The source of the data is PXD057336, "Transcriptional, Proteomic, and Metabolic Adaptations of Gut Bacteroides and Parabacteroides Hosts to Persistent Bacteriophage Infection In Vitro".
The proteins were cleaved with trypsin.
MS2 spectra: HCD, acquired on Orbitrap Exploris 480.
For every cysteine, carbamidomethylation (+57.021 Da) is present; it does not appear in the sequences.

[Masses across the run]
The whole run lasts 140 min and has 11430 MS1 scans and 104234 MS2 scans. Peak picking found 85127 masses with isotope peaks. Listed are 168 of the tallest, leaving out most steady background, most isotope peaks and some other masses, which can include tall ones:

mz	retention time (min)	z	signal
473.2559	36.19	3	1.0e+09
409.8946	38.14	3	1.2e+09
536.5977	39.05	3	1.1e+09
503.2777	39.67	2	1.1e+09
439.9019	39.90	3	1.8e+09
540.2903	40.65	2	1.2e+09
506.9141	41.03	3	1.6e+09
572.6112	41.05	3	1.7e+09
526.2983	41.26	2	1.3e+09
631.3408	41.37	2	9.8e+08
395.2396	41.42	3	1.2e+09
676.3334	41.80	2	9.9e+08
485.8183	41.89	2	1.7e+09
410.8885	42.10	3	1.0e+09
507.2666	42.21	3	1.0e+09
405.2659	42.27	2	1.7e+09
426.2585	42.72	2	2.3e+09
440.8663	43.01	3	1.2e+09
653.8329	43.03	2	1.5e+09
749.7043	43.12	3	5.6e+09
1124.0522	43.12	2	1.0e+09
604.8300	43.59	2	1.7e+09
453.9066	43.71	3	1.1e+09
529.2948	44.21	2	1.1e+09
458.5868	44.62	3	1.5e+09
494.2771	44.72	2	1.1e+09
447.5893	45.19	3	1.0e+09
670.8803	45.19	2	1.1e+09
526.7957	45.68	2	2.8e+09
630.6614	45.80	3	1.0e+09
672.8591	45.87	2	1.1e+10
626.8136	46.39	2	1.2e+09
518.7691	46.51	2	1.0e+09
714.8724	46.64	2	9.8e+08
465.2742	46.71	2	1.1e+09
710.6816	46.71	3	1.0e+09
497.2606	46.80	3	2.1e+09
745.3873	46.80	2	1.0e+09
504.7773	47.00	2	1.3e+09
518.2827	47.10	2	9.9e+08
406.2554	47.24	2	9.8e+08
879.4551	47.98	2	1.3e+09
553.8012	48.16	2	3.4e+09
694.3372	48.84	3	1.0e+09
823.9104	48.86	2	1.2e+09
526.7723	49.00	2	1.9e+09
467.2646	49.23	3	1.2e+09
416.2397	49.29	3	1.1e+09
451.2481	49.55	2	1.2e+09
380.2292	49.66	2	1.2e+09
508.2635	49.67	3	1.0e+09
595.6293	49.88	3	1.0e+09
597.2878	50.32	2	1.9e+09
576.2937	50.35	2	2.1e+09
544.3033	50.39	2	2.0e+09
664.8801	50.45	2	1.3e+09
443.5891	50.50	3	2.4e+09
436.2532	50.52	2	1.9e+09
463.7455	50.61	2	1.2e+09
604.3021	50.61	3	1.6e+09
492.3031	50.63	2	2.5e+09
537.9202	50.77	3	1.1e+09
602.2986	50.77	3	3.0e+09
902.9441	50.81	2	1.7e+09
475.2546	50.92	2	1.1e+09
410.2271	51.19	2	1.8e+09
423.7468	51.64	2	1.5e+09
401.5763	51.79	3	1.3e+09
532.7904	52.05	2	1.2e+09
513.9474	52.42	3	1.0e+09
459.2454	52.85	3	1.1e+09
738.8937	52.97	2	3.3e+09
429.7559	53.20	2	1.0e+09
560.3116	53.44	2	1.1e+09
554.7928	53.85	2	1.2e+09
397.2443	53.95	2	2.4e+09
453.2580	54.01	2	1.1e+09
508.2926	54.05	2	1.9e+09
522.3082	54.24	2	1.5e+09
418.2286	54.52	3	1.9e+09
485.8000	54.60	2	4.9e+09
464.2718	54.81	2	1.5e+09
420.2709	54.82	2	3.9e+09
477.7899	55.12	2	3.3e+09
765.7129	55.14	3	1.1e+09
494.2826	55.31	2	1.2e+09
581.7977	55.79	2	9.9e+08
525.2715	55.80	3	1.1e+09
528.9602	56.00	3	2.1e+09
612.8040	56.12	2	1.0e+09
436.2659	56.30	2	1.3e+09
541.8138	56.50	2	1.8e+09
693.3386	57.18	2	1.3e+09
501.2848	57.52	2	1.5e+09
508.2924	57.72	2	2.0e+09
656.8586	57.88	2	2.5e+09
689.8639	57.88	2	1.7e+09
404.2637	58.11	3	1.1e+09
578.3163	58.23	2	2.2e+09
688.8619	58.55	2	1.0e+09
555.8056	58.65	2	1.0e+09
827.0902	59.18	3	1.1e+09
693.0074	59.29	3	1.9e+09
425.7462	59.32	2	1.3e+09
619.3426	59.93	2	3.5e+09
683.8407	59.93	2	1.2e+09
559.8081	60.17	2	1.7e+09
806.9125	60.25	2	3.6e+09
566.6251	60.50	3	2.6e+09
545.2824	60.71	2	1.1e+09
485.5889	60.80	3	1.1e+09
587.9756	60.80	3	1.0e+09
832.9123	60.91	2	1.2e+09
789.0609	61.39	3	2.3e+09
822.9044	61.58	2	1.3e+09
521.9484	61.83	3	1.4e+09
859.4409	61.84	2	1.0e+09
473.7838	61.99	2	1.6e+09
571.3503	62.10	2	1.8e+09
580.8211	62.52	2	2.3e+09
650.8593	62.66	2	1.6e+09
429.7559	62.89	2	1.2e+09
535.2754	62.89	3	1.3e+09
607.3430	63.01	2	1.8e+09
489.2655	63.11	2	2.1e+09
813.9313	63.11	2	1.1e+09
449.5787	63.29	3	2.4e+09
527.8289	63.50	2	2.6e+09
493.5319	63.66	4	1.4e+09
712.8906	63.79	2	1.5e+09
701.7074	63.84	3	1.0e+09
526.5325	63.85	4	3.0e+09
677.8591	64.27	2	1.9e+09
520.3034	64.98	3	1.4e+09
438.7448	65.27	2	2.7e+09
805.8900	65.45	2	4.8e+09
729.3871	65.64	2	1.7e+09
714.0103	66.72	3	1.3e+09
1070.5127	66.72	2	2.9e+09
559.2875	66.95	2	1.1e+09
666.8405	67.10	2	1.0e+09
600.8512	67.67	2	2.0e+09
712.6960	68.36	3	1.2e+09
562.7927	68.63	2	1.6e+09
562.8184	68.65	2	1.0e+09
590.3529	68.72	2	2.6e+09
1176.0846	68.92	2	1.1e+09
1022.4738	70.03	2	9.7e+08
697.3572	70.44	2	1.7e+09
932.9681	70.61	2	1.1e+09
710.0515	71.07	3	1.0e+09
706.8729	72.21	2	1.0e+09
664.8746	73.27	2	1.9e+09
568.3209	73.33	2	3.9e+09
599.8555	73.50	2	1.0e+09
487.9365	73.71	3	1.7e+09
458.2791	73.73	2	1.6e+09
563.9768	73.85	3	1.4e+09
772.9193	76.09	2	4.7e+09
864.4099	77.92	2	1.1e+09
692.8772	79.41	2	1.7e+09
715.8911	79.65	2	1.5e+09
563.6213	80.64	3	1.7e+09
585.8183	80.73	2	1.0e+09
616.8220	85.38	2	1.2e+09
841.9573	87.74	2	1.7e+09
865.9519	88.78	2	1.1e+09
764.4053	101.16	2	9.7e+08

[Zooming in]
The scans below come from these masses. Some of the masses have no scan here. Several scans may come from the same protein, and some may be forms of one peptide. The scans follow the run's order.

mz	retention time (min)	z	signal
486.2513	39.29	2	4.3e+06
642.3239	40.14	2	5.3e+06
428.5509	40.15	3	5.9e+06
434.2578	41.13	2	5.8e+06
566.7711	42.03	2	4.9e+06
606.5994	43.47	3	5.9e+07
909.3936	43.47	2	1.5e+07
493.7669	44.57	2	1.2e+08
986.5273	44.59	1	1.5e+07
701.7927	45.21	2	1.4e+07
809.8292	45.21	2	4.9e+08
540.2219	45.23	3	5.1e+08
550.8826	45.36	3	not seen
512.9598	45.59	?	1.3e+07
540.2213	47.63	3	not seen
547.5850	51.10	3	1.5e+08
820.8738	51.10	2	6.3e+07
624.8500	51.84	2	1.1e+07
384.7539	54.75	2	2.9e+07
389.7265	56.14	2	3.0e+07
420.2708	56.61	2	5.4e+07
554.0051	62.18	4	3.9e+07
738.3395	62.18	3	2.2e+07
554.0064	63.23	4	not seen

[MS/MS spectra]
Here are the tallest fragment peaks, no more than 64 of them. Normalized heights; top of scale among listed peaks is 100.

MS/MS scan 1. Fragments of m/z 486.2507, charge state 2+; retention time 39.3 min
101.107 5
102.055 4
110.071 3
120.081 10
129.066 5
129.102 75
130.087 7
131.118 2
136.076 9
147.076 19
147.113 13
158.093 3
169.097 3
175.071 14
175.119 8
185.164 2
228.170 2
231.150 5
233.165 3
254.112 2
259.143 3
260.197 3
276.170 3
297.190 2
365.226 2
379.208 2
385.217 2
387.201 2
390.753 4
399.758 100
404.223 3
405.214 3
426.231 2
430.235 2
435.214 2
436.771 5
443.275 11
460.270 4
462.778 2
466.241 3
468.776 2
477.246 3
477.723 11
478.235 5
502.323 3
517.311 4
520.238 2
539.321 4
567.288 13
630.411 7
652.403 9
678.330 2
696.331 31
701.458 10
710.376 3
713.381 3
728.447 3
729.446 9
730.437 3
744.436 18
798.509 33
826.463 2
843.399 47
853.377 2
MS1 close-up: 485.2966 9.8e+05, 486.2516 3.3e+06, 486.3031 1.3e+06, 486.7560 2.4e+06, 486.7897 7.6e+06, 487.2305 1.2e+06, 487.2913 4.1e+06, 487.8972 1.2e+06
First choice: KFETSGFR
Reliability: secure, 99%
Lower-ranked matches: none
From: Uncharacterized protein (DWX27_21145, A0A415NDH1, Bacteroides intestinalis)
Labelled peaks: 843.399 y7, 696.331 y6, 567.288 y5, 120.081 immonium F, 175.119 y1, 101.107 a1, 102.055 immonium E, 466.241 y4, 477.246 p-H2O^2, 405.214 b3, 158.093 y1-NH3, 276.170 b2, 259.143 b2-NH3, 387.201 b3-H2O, 379.208 y3
Further peaks fit a co-eluting peptide: SSPAKELLK (2+), giving 147.113 y1, 175.071 b2, 260.197 y2, 502.323 y4, 701.458 y6, 713.381 b7, 798.509 y7, 826.463 b8

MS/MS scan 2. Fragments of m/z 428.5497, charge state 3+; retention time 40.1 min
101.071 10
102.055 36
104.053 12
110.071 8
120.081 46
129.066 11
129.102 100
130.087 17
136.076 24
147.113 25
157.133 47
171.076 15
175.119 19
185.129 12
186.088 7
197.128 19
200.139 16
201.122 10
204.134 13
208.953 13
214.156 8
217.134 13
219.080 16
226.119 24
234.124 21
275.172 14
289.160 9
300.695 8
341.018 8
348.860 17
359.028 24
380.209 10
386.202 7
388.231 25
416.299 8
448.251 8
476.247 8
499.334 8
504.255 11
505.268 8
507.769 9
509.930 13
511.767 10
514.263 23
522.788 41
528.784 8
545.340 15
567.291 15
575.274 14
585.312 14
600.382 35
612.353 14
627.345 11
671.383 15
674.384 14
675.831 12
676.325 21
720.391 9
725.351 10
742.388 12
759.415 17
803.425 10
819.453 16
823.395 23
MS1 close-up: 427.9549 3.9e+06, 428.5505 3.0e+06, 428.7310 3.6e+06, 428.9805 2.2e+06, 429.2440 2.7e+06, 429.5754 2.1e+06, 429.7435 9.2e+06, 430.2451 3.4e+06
First choice: NFAKFTGNEAGK
Reliability: secure, 99%
Lower-ranked matches: none
From: Phosphoenolpyruvate carboxykinase (ATP) (pckA, A0A6N2V4I3, Bacteroides intestinalis)
Labelled peaks: 129.102 y1-H2O, 120.081 immonium F, 102.055 immonium E, 147.113 y1, 823.395 y8, 676.325 y7, 234.124 a2, 130.087 y1-NH3, 275.172 y3, 575.274 y6, 204.134 y2, 511.767 y10^2, 476.247 y9^2, 386.202 y4-H2O
Further peaks fit a co-eluting peptide: ALVREEPNEEELRK (4+), giving 185.129 b2, 416.299 y3, 545.340 y4, 674.384 y5, 803.425 y6

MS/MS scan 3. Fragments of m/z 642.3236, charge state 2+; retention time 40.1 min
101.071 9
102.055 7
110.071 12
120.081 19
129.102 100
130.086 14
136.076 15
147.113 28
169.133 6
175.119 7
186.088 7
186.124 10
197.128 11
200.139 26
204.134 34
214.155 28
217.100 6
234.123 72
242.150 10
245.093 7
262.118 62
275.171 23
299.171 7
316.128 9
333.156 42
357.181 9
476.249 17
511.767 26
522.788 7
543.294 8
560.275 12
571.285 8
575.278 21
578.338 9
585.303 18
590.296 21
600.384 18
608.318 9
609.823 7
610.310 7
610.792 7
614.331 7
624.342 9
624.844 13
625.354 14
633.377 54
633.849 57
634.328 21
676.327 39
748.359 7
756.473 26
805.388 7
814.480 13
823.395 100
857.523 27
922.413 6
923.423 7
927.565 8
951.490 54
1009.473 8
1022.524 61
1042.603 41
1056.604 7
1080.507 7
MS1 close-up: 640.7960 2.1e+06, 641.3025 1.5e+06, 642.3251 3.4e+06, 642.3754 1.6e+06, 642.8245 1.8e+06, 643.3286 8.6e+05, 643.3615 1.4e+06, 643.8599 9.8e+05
Same neutral mass as scan 2, in a different charge state and at about the same time. Recurring here: that scan's y1, y2, y3, y6, y7, y8, y9^2 and y10^2.
First choice: NFAKFTGNEAGK
Reliability: secure, 99%
Lower-ranked matches: none
From: Phosphoenolpyruvate carboxykinase (ATP) (pckA, A0A6N2V4I3, Bacteroides intestinalis)
Labelled peaks: 823.395 y8, 129.102 y1-H2O, 234.123 a2, 262.118 b2, 1022.524 y10, 951.490 y9, 333.156 b3, 676.327 y7, 204.134 y2, 147.113 y1, 200.139 int. AK, 511.767 y10^2, 275.171 y3, 575.278 y6, 120.081 immonium F, 585.303 y11^2, 476.249 y9^2, 130.086 y1-NH3, 186.124 y2-H2O, 608.318 b5, 316.128 b3-NH3, 1009.473 b9, 805.388 y8-H2O, 102.055 immonium E, 1080.507 b10, 245.093 b2-NH3
Further peaks fit a co-eluting peptide: QIGQTGVTVRPK (2+), giving 242.150 b2, 299.171 b3, 600.384 y5, 756.473 y7, 857.523 y8, 1042.603 y10

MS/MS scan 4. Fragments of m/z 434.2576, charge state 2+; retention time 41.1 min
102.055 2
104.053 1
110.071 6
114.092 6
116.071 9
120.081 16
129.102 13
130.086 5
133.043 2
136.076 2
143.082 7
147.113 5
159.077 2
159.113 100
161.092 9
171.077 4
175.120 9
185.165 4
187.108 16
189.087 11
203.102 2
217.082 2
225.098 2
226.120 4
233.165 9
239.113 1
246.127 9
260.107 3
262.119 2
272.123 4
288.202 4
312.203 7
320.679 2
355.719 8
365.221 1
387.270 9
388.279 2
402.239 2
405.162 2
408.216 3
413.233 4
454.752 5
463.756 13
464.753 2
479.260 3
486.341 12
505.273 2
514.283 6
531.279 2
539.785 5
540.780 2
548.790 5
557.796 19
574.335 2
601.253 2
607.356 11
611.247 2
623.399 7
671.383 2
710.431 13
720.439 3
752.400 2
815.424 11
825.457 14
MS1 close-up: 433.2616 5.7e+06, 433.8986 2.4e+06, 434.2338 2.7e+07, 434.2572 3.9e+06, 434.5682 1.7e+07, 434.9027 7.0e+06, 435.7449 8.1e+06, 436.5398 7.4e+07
First choice: FIKNFAK
Reliability: probable, 90%
Lower-ranked matches: none
From: Phosphoenolpyruvate carboxykinase (ATP) (pckA, A0A6N2V4I3, Bacteroides intestinalis)
Labelled peaks: 120.081 immonium F, 129.102 y1-H2O, 607.356 y5, 233.165 a2, 147.113 y1, 130.086 y1-NH3, 479.260 y4, 720.439 y6, 365.221 y3
Further peaks fit a co-eluting peptide: SVSTTDSHVVLR (3+), giving 175.120 y1, 187.108 b2, 288.202 y2, 387.270 y3, 486.341 y4, 623.399 y5, 710.431 y6, 825.457 y7

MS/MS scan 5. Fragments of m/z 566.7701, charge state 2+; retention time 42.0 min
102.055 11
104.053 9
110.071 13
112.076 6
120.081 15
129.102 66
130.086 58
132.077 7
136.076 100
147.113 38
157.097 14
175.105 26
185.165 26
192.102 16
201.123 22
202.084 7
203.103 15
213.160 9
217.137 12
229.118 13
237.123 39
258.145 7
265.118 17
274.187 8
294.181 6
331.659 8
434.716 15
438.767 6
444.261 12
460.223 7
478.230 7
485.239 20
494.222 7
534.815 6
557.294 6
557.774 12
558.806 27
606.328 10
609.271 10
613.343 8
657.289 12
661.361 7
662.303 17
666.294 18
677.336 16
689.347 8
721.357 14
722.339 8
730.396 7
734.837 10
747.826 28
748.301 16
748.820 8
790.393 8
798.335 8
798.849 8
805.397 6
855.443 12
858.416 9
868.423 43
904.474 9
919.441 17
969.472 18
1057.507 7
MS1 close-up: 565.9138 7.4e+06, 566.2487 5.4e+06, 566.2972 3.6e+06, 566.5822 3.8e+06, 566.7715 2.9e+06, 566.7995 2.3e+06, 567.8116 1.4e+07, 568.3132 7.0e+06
First choice: YTFDKEMAK
Reliability: secure, 99%
Lower-ranked matches: none
From: Riboflavin synthase (DWX27_07860, A0A3E4ICT4, Bacteroides intestinalis)
Labelled peaks: 136.076 immonium Y, 129.102 y1-H2O, 130.086 y1-NH3, 868.423 y7, 237.123 a2, 147.113 y1, 201.123 y2-NH3, 485.239 y8^2, 969.472 y8, 265.118 b2, 120.081 immonium F, 434.716 y7^2, 721.357 y6, 102.055 immonium E, 606.328 y5, 104.053 immonium M, 258.145 int. KE, 478.230 y4, 460.223 y4-H2O

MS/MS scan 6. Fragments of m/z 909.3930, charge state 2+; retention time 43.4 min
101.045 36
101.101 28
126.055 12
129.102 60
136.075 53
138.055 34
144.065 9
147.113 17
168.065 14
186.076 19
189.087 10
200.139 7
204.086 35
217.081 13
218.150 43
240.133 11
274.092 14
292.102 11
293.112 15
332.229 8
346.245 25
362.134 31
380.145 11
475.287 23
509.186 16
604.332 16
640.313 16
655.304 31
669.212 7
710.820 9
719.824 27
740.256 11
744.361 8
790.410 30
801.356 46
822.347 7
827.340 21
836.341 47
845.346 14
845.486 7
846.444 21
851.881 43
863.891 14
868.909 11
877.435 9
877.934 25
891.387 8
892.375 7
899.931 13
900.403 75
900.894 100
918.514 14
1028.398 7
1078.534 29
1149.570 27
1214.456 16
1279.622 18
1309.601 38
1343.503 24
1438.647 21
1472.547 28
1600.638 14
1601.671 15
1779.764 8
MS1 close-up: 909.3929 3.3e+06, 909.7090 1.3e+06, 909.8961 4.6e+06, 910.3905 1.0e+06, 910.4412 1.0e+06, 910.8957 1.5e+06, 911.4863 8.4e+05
First choice: DTYECACKWEEKAK
Reliability: secure, 99%
Lower-ranked matches: none
From: Phosphoenolpyruvate carboxykinase (ATP) (pckA, A0A6N2V4I3, Bacteroides intestinalis)
Labelled peaks: 129.102 y1-H2O, 136.075 immonium Y, 836.341 b13^2, 801.356 y12^2, 218.150 y2, 851.881 y13^2, 1309.601 y10, 362.134 b3-H2O, 655.304 y10^2, 790.410 y6, 1078.534 y8, 1472.547 b11, 1149.570 y9, 719.824 y11^2, 346.245 y3, 1343.503 b10, 475.287 y4, 1438.647 y11, 827.340 b13-H2O^2, 147.113 y1, 604.332 y5, 1214.456 b9, 509.186 b4, 293.112 int. YE, 1600.638 b12, 217.081 b2, 380.145 b3, 740.256 b6, 189.087 a2, 710.820 y11-H2O^2, 200.139 y2-H2O, 669.212 b5

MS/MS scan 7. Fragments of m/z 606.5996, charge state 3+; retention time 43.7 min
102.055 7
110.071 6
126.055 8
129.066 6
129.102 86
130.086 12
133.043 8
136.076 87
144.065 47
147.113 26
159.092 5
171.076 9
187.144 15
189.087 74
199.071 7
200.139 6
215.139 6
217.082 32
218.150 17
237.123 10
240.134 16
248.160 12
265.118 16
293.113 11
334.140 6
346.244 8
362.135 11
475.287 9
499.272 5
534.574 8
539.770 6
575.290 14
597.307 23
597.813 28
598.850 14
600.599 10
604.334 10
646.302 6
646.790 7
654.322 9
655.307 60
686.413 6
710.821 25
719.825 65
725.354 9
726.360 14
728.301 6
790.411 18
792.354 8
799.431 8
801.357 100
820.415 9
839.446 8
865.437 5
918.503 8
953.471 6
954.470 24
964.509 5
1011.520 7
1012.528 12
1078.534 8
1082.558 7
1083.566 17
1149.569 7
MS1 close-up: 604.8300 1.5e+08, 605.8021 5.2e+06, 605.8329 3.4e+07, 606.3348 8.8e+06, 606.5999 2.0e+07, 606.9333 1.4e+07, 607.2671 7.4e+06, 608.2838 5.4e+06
Same neutral mass as scan 6, in a different charge state and at about the same time. Shared peaks include that scan's y4, y5, y6, y8, y9, y10^2, y11^2 and y12^2.
First choice: DTYECACKWEEKAK
Reliability: secure, 99%
Lower-ranked matches: none
From: Phosphoenolpyruvate carboxykinase (ATP) (pckA, A0A6N2V4I3, Bacteroides intestinalis)
Labelled peaks: 801.357 y12^2, 136.076 immonium Y, 129.102 y1-H2O, 189.087 a2, 719.825 y11^2, 655.307 y10^2, 217.082 b2, 147.113 y1, 710.821 y11-H2O^2, 790.411 y6, 218.150 y2, 265.118 int. TY, 575.290 y9^2, 130.086 y1-NH3, 362.135 b3-H2O, 293.113 int. YE, 604.334 y5, 237.123 int. TY-CO, 600.599 p-H2O^3, 475.287 y4, 133.043 immonium C(cam), 346.244 y3, 918.503 y7, 1078.534 y8, 792.354 y12-H2O^2, 534.574 y12^3, 199.071 b2-H2O, 646.790 y10-NH3^2, 102.055 immonium E, 1149.569 y9, 539.770 y8^2, 200.139 y2-H2O, 646.302 y10-H2O^2, 159.092 immonium W

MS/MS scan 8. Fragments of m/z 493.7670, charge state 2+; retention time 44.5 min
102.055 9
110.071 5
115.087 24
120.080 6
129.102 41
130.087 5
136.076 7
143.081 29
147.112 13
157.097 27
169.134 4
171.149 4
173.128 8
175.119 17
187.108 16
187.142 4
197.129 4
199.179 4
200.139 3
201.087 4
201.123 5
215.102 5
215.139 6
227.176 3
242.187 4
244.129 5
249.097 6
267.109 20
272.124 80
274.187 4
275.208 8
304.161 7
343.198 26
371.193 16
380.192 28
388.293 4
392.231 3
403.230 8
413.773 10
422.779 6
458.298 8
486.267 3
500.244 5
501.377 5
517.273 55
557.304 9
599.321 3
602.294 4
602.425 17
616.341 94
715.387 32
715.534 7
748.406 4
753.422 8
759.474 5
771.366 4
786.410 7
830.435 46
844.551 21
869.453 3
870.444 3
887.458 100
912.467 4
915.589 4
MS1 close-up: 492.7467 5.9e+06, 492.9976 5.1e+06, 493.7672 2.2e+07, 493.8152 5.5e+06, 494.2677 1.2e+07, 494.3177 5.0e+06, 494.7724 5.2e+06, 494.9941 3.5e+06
First choice: VGDVVNVER
Reliability: secure, 99%
Lower-ranked matches: none
From: Riboflavin synthase (DWX27_07860, A0A3E4ICT4, Bacteroides intestinalis)
Labelled peaks: 887.458 y8, 616.341 y5, 272.124 b3, 517.273 y4, 830.435 y7, 129.102 a2, 157.097 b2, 343.198 a4, 175.119 y1, 187.108 int. DV-CO, 371.193 b4, 102.055 immonium E, 403.230 y3, 304.161 y2, 244.129 a3, 215.102 int. DV, 500.244 y4-NH3, 869.453 y8-H2O

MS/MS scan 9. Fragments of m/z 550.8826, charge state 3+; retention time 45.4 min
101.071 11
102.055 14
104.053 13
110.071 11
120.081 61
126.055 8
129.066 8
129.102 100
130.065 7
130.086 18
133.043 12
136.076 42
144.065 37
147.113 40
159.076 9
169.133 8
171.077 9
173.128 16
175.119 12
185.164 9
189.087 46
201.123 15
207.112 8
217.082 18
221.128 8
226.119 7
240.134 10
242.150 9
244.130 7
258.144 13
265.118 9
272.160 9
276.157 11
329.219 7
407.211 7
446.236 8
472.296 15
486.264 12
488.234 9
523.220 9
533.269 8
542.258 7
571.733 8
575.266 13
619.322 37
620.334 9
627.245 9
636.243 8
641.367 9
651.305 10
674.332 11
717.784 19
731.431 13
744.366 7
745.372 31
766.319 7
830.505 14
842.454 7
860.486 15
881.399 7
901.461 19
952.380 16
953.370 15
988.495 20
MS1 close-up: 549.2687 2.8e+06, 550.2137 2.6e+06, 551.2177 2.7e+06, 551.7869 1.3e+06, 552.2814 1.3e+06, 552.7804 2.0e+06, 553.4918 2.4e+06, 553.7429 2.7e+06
First choice: DTYECACKW[+31.9898]EEK
Reliability: uncertain, 40%
Lower-ranked matches: none
From: Phosphoenolpyruvate carboxykinase (ATP) (pckA, A0A6N2V4I3, Bacteroides intestinalis), if the peptide is right
Labelled peaks: 129.102 y1-H2O, 189.087 a2, 136.076 immonium Y, 147.113 y1, 717.784 y10^2, 130.086 y1-NH3, 217.082 b2, 102.055 immonium E, 258.144 y2-H2O, 133.043 immonium C(cam), 276.157 y2, 627.245 y9-H2O^2, 636.243 int. CKW[+31.9898]E, 571.733 y8^2

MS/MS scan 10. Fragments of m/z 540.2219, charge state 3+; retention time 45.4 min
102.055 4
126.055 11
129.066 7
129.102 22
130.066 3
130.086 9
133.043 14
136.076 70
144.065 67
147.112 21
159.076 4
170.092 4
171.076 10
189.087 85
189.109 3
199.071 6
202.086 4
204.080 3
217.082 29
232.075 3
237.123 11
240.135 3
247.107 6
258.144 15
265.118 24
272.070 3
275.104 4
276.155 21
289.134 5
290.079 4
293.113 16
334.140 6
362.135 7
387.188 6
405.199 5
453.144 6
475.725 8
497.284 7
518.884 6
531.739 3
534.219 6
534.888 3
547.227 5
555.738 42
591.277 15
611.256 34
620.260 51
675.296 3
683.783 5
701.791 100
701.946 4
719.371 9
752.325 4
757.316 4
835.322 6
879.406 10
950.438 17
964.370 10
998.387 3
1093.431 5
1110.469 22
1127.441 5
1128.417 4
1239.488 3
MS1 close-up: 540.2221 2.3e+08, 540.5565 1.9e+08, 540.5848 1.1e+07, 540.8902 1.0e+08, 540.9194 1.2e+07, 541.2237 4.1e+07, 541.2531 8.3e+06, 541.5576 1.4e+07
Compared with scan 6, this peptide measures about 199.13 Da lighter. Shared peaks include scan 6's b2 and y1. Moved by the same mass: scan 6's y4 to 276.155 (y2 here), y5 to 405.199 (y3 here), y6 to 591.277 (y4 here), y8 to 879.406 (y6 here), y9 to 950.438 (y7 here).
First choice: DTYECACKWEEK
Reliability: secure, 99%
Lower-ranked matches: none
From: Phosphoenolpyruvate carboxykinase (ATP) (pckA, A0A6N2V4I3, Bacteroides intestinalis)
Labelled peaks: 701.791 y10^2, 189.087 a2, 136.076 immonium Y, 620.260 y9^2, 555.738 y8^2, 611.256 y9-H2O^2, 217.082 b2, 265.118 int. TY, 129.102 y1-H2O, 1110.469 y8, 147.112 y1, 276.155 y2, 950.438 y7, 293.113 int. YE, 591.277 y4, 258.144 y2-H2O, 133.043 immonium C(cam), 237.123 int. TY-CO, 879.406 y6, 719.371 y5, 130.086 y1-NH3, 475.725 y7^2, 362.135 b3-H2O, 453.144 int. YEC, 534.219 p-H2O^3, 199.071 b2-H2O, 387.188 y3-H2O, 247.107 int. TY-H2O, 547.227 y8-NH3^2, 405.199 y3, 289.134 int. CK, 275.104 int. YE-H2O, 102.055 immonium E, 290.079 int. EC, 130.066 y2-NH3^2, 272.070 int. EC-H2O, 204.080 int. CA-CO, 232.075 int. CA

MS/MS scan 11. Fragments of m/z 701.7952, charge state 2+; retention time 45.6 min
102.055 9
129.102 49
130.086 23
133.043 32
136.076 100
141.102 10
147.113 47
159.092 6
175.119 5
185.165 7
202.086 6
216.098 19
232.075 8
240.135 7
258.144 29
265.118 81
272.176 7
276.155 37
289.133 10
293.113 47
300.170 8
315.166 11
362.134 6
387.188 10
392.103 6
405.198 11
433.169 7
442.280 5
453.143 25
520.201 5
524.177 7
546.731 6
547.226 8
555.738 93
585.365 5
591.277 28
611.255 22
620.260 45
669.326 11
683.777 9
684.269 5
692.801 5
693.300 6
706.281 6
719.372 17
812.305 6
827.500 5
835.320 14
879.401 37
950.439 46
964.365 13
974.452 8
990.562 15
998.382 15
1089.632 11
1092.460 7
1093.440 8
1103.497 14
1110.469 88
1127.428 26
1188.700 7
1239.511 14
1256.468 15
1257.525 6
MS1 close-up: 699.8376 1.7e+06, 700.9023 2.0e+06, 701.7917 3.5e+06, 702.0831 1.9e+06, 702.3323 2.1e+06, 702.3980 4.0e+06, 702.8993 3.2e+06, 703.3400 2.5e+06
Against scan 10, this peptide measures about 216.07 Da lighter. The two peak together, so the shorter may have broken off the longer in the ion source. Recurring here: scan 10's y3, y4, y5, y6, y7, y8, y8^2 and y9^2.
First choice: YECACKWEEK
Reliability: secure, 99%
Lower-ranked matches: none
From: Phosphoenolpyruvate carboxykinase (ATP) (pckA, A0A6N2V4I3, Bacteroides intestinalis)
Labelled peaks: 136.076 immonium Y, 555.738 y8^2, 1110.469 y8, 265.118 a2, 129.102 y1-H2O, 293.113 b2, 147.113 y1, 950.439 y7, 620.260 y9^2, 276.155 y2, 879.401 y6, 133.043 immonium C(cam), 258.144 y2-H2O, 591.277 y4, 1127.428 b8, 453.143 b3, 130.086 y1-NH3, 611.255 y9-H2O^2, 719.372 y5, 1256.468 b9, 998.382 b7, 1239.511 y9, 405.198 y3, 387.188 y3-H2O, 289.133 int. CK, 102.055 immonium E, 232.075 int. CA, 547.226 y8-NH3^2, 1093.440 y8-NH3, 524.177 b4, 1092.460 y8-H2O, 812.305 b6, 392.103 int. CAC, 546.731 y8-H2O^2, 159.092 immonium W, 520.201 int. CACK

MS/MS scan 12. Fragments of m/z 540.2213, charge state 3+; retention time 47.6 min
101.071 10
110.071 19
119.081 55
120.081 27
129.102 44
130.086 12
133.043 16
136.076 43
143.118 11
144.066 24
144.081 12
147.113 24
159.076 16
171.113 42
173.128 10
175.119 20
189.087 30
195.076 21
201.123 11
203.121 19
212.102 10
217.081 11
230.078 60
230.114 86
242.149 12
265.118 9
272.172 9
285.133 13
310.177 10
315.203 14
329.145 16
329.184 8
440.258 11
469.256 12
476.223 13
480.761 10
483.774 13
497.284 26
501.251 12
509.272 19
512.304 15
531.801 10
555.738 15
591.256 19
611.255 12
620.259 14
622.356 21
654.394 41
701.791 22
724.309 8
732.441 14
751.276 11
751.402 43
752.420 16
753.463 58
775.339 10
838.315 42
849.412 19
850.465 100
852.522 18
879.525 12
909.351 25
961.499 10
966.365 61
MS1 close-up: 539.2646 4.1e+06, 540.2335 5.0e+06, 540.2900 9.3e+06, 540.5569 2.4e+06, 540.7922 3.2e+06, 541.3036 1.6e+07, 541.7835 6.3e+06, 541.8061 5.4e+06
Same precursor as scan 10, but 2 min later. Recurring here: scan 10's b2, y1, y8^2, y9^2 and y10^2.
First choice: DTYECACKWEEK
Reliability: probable, 90%
Lower-ranked matches: none
From: Phosphoenolpyruvate carboxykinase (ATP) (pckA, A0A6N2V4I3, Bacteroides intestinalis)
Labelled peaks: 129.102 y1-H2O, 136.076 immonium Y, 189.087 a2, 147.113 y1, 701.791 y10^2, 133.043 immonium C(cam), 555.738 y8^2, 620.259 y9^2, 130.086 y1-NH3, 611.255 y9-H2O^2, 217.081 b2
Further peaks fit a co-eluting peptide: LGASCDWDR (2+), giving 171.113 b2, 175.119 y1, 242.149 b3, 329.184 b4, 476.223 y3, 838.315 y6, 909.351 y7

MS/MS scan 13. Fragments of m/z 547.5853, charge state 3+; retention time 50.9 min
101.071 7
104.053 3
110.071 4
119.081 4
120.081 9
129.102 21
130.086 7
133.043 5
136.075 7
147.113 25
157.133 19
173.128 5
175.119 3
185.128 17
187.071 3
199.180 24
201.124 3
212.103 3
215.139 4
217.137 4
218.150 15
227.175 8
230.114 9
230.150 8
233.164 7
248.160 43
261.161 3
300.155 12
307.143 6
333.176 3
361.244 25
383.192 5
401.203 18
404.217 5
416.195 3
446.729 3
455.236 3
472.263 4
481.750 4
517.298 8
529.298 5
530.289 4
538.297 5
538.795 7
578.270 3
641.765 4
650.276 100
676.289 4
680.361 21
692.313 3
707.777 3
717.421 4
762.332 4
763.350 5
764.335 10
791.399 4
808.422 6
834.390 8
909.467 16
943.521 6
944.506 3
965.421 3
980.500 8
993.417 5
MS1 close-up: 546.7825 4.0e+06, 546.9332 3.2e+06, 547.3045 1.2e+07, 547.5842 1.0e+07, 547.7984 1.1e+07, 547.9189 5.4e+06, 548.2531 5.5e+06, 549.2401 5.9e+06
First choice: ILDPRDTYECACK
Reliability: probable, 90%
Lower-ranked matches: none
From: Phosphoenolpyruvate carboxykinase (ATP) (pckA, A0A6N2V4I3, Bacteroides intestinalis)
Labelled peaks: 650.276 y10^2, 147.113 y1, 199.180 a2, 129.102 y1-H2O, 764.335 y12^2, 227.175 b2, 136.075 immonium Y, 130.086 y1-NH3, 307.143 y2, 133.043 immonium C(cam), 641.765 y10-NH3^2
Further peaks fit a co-eluting peptide: LATQYLADAK (2+), giving 185.128 b2, 218.150 y2, 333.176 y3, 404.217 y4, 517.298 y5, 680.361 y6, 808.422 y7, 909.467 y8, 980.500 y9

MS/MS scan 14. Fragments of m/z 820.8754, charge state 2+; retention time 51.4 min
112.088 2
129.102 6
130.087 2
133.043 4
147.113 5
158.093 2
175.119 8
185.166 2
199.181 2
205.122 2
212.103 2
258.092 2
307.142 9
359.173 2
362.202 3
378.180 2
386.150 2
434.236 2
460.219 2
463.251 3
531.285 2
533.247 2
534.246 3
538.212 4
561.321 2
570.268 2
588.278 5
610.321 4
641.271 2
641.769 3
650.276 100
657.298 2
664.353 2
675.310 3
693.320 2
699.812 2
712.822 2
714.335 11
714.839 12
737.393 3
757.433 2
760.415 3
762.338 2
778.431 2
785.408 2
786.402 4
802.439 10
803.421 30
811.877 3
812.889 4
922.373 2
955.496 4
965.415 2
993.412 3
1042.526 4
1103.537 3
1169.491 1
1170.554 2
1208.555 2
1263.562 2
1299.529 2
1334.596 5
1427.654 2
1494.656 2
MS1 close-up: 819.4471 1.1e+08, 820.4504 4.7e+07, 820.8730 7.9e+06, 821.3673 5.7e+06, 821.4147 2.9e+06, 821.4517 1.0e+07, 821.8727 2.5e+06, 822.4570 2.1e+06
The same neutral mass as scan 13, at another charge and at about the same time. Shared peaks include scan 13's y1, y2 and y10^2.
First choice: ILDPRDTYECACK
Reliability: probable, 90%
Lower-ranked matches: none
From: Phosphoenolpyruvate carboxykinase (ATP) (pckA, A0A6N2V4I3, Bacteroides intestinalis)
Labelled peaks: 650.276 y10^2, 307.142 y2, 129.102 y1-H2O, 147.113 y1, 1334.596 b11, 133.043 immonium C(cam), 538.212 y4, 811.877 p-H2O^2, 1103.537 b9, 641.769 y10-NH3^2, 130.087 y1-NH3, 378.180 y3, 762.338 int. PRDTYE, 1299.529 y10, 199.181 a2, 112.088 immonium R-NH3, 1494.656 b12, 1263.562 b10, 641.271 y10-H2O^2

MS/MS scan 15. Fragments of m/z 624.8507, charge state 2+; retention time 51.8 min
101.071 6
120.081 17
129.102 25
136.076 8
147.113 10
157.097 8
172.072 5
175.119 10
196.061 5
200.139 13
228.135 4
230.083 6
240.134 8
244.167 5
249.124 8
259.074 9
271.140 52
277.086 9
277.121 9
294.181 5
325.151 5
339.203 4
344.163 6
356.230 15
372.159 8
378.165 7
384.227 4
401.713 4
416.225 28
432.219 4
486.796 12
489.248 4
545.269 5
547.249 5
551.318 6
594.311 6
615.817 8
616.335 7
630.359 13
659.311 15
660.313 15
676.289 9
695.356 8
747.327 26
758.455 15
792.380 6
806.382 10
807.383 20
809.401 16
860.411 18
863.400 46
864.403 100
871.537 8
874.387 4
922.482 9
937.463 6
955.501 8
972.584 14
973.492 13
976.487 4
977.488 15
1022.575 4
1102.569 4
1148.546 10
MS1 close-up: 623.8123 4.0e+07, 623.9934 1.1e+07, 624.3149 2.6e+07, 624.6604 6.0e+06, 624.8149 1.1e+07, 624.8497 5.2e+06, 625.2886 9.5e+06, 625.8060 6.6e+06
First choice: FETLKNELVR
Reliability: secure, 99%
Lower-ranked matches: none
From: Uncharacterized protein (DWX27_21145, A0A415NDH1, Bacteroides intestinalis)
Labelled peaks: 120.081 immonium F, 758.455 y6, 972.584 y8, 630.359 y5, 486.796 y8^2, 175.119 y1, 277.121 b2, 249.124 a2, 871.537 y7, 616.335 p-NH3^2, 378.165 b3, 551.318 y9^2
Further peaks fit a co-eluting peptide: VGNIGFNEPGSR (2+), giving 157.097 b2, 271.140 b3, 384.227 b4, 416.225 y4, 545.269 y5, 659.311 y6, 806.382 y7, 863.400 y8, 976.487 y9

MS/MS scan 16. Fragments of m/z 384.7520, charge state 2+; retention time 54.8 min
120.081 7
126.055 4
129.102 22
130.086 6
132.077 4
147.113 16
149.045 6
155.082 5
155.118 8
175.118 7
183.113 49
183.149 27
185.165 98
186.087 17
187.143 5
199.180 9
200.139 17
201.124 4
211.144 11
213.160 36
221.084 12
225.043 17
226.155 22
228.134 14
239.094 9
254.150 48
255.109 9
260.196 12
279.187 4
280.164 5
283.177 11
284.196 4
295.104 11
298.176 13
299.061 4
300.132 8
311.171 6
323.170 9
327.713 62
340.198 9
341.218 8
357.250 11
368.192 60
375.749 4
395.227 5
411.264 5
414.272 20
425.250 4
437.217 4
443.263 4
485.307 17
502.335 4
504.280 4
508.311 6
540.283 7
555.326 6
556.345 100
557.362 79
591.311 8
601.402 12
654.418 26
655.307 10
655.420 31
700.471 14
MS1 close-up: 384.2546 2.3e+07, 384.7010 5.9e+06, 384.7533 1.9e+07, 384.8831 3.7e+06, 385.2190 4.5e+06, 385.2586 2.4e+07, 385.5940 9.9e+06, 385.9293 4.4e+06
First choice: LVAAGPKL
Reliability: secure, 99%
Lower-ranked matches: none
From: Phosphoenolpyruvate carboxykinase (ATP) (pckA, A0A6N2V4I3, Bacteroides intestinalis)
Labelled peaks: 556.345 y6, 185.165 a2, 213.160 b2, 655.420 y7, 414.272 y4, 485.307 y5, 260.196 y2, 357.250 y3, 283.177 int. GPK, 284.196 b3, 375.749 p-H2O^2
Further peaks fit a co-eluting peptide: ILNIVVVQKK (3+), giving 147.113 y1, 341.218 b3, 502.335 y4, 601.402 y5, 700.471 y6

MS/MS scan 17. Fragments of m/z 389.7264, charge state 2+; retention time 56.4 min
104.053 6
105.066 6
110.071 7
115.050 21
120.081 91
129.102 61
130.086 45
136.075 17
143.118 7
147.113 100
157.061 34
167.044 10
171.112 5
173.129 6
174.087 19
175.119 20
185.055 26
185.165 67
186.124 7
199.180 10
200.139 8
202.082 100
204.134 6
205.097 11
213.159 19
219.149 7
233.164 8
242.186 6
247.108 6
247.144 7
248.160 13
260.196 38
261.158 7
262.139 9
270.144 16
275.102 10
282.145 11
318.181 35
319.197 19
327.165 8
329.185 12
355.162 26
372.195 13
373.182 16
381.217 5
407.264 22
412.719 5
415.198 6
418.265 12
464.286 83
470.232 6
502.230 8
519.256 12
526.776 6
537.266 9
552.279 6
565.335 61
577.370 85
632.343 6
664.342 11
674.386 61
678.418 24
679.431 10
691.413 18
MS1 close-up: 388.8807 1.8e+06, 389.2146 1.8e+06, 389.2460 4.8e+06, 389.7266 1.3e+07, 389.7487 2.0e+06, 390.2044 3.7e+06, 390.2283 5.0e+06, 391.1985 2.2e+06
First choice: SNLGFLK
Reliability: secure, 99%
Lower-ranked matches: none
From: Riboflavin synthase (DWX27_07860, A0A3E4ICT4, Bacteroides intestinalis)
Labelled peaks: 202.082 b2, 147.113 y1, 120.081 immonium F, 577.370 y5, 464.286 y4, 129.102 y1-H2O, 674.386 y6-NH3, 130.086 y1-NH3, 260.196 y2, 318.181 int. LGF, 185.055 b2-NH3, 355.162 b4-NH3, 407.264 y3, 174.087 a2, 691.413 y6, 519.256 b5, 205.097 int. GF, 233.164 int. FL-CO, 502.230 b5-NH3, 261.158 int. FL, 143.118 int. LG-CO, 632.343 b6, 242.186 y2-H2O, 171.112 int. LG, 381.217 p-NH3^2

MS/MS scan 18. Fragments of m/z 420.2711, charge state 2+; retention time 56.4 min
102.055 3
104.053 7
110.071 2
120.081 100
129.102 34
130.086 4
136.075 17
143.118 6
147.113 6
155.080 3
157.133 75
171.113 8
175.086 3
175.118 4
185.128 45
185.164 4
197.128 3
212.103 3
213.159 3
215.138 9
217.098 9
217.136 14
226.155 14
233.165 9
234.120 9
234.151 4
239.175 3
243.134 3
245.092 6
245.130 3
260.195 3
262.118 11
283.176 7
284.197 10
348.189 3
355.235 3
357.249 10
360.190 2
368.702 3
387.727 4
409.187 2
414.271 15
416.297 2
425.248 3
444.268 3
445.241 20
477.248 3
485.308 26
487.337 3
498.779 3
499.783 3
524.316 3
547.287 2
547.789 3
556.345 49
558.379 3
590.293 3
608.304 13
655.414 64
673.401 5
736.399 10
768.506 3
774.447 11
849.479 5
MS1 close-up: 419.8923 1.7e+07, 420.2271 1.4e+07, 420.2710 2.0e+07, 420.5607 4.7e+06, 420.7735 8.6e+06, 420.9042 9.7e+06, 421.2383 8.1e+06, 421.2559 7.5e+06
Compared with scan 16, this peptide measures about 71.04 Da heavier. The peaks in common include scan 16's y2, y3, y4, y5, y6 and y7. Shifted by that mass: that scan's b2 to 284.197 (b3 here), b3 to 355.235 (b4 here).
First choice: ALVAAGPKL
Reliability: secure, 99%
Lower-ranked matches: none
From: Phosphoenolpyruvate carboxykinase (ATP) (pckA, A0A6N2V4I3, Bacteroides intestinalis)
Labelled peaks: 157.133 a2, 655.414 y7, 556.345 y6, 185.128 b2, 485.308 y5, 414.271 y4, 226.155 int. PK, 357.249 y3, 284.197 b3, 171.113 int. VA, 283.176 int. GPK, 143.118 int. VA-CO, 185.164 int. LV-CO, 355.235 b4, 155.080 int. GP, 260.195 y2, 213.159 int. LV
Further peaks fit a co-eluting peptide: FNFIKYPNSK (3+), giving 147.113 y1, 262.118 b2, 348.189 y3, 409.187 b3, 445.241 y4, 608.304 y5, 736.399 y6, 849.479 y7

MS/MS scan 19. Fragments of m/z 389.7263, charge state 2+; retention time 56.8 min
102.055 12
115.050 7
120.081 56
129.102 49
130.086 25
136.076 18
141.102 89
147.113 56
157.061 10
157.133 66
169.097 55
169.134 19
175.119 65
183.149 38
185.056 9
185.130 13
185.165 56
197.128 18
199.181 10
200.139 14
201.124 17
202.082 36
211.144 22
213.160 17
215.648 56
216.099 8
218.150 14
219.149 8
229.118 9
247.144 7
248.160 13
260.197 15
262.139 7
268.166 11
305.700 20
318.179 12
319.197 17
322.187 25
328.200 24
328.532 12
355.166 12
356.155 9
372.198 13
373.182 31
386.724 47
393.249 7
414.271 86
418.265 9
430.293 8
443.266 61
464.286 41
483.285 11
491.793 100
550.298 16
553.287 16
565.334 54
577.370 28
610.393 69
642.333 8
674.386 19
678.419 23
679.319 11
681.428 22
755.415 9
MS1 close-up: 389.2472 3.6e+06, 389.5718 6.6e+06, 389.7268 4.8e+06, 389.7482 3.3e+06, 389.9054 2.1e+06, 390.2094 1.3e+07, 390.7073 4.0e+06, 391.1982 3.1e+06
The same precursor as scan 17 and at about the same time. The peaks in common include scan 17's b2, y1, y2, y4 and y5.
First choice: SNLGFLK
Reliability: secure, 98%
Lower-ranked matches: none
From: Riboflavin synthase (DWX27_07860, A0A3E4ICT4, Bacteroides intestinalis)
Labelled peaks: 120.081 immonium F, 147.113 y1, 129.102 y1-H2O, 464.286 y4, 202.082 b2, 577.370 y5, 130.086 y1-NH3, 674.386 y6-NH3, 260.197 y2, 185.056 b2-NH3

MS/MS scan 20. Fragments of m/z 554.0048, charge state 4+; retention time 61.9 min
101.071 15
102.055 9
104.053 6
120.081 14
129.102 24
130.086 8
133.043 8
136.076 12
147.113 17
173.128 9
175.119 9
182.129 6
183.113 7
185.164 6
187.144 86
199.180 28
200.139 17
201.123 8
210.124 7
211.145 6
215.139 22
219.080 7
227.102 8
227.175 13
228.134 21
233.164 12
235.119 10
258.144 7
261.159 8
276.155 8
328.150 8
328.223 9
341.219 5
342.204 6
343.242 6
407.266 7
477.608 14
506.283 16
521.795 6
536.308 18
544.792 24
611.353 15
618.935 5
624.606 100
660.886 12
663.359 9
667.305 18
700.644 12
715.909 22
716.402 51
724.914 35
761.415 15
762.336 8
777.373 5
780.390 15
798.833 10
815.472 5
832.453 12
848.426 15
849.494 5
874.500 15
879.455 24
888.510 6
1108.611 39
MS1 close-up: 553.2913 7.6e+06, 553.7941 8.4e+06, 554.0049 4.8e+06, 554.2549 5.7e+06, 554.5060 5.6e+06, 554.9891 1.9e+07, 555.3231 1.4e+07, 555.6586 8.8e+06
First choice: ILDPRDTYECACKWEEK
Reliability: probable, 90%
Lower-ranked matches: none
From: Phosphoenolpyruvate carboxykinase (ATP) (pckA, A0A6N2V4I3, Bacteroides intestinalis)
Labelled peaks: 624.606 y14^3, 199.180 a2, 129.102 y1-H2O, 147.113 y1, 227.175 b2, 700.644 y16^3, 136.076 immonium Y, 102.055 immonium E, 130.086 y1-NH3, 276.155 y2, 133.043 immonium C(cam), 762.336 int. PRDTYE, 258.144 y2-H2O, 342.204 b3

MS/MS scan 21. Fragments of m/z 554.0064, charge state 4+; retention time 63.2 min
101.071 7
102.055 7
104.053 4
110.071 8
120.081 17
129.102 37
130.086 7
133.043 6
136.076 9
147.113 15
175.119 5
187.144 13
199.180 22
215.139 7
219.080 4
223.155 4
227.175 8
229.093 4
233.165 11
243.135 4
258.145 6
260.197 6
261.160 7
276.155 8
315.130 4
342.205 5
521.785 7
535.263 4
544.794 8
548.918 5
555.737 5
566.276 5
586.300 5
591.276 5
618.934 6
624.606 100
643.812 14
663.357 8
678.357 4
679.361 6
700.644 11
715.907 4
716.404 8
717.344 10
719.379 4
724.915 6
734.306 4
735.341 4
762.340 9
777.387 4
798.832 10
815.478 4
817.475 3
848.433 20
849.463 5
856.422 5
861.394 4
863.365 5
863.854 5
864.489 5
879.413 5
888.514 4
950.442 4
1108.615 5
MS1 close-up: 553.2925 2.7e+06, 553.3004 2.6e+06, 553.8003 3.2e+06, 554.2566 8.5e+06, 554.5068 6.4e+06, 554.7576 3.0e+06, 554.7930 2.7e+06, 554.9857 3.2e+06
The same precursor as scan 20. Shared peaks include scan 20's b2, b3, y1, y2, y14^3 and y16^3.
First choice: ILDPRDTYECACKWEEK
Reliability: secure, 99%
Lower-ranked matches: none
From: Phosphoenolpyruvate carboxykinase (ATP) (pckA, A0A6N2V4I3, Bacteroides intestinalis)
Labelled peaks: 624.606 y14^3, 129.102 y1-H2O, 199.180 a2, 147.113 y1, 700.644 y16^3, 136.076 immonium Y, 762.340 int. PRDTYE, 227.175 b2, 276.155 y2, 130.086 y1-NH3, 102.055 immonium E, 258.145 y2-H2O, 133.043 immonium C(cam), 342.205 b3, 555.737 y8^2, 879.413 y6, 591.276 y4, 861.394 y6-H2O, 950.442 y7, 719.379 y5

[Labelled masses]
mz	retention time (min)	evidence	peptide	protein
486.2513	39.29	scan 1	KFETSGFR	Uncharacterized protein (A0A415NDH1)
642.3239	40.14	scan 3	NFAKFTGNEAGK	pckA
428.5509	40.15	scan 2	NFAKFTGNEAGK	pckA
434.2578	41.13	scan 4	FIKNFAK	pckA
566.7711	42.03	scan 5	YTFDKEMAK	Riboflavin synthase (A0A3E4ICT4)
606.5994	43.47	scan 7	DTYECACKWEEKAK	pckA
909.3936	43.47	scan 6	DTYECACKWEEKAK	pckA
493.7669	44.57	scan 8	VGDVVNVER	Riboflavin synthase (A0A3E4ICT4)
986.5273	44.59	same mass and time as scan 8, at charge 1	VGDVVNVER	Riboflavin synthase (A0A3E4ICT4)
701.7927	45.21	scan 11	YECACKWEEK	pckA
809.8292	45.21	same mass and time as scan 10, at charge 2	DTYECACKWEEK	pckA
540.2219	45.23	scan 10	DTYECACKWEEK	pckA
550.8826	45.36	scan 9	DTYECACKW[+31.9898]EEK (only a guess)	pckA, if the peptide is right
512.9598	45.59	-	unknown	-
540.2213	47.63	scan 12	DTYECACKWEEK	pckA
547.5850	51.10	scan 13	ILDPRDTYECACK	pckA
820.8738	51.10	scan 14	ILDPRDTYECACK	pckA
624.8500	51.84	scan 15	FETLKNELVR	Uncharacterized protein (A0A415NDH1)
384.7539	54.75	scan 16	LVAAGPKL	pckA
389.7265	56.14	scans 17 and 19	SNLGFLK	Riboflavin synthase (A0A3E4ICT4)
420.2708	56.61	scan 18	ALVAAGPKL	pckA
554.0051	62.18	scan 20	ILDPRDTYECACKWEEK	pckA
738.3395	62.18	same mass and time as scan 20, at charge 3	ILDPRDTYECACKWEEK	pckA
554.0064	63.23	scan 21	ILDPRDTYECACKWEEK	pckA

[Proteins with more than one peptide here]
- Scans 1 and 15: 2 peptides of Uncharacterized protein (DWX27_21145, A0A415NDH1, Bacteroides intestinalis). These scans cover residues 13-22 and 175-182 of its 225 residues.
- Scans 2, 3, 4, 6, 7, 10, 11, 12, 13, 14, 16, 18, 20 and 21: 9 peptides of Phosphoenolpyruvate carboxykinase (ATP) (pckA, A0A6N2V4I3, Bacteroides intestinalis). These scans cover residues 488-506 and 512-535 of its 535 residues. Scan 9 may belong here too.
- Scans 5, 8, 17 and 19: 3 peptides of Riboflavin synthase (DWX27_07860, A0A3E4ICT4, Bacteroides intestinalis). These scans cover residues 69-84 and 123-131 of its 200 residues.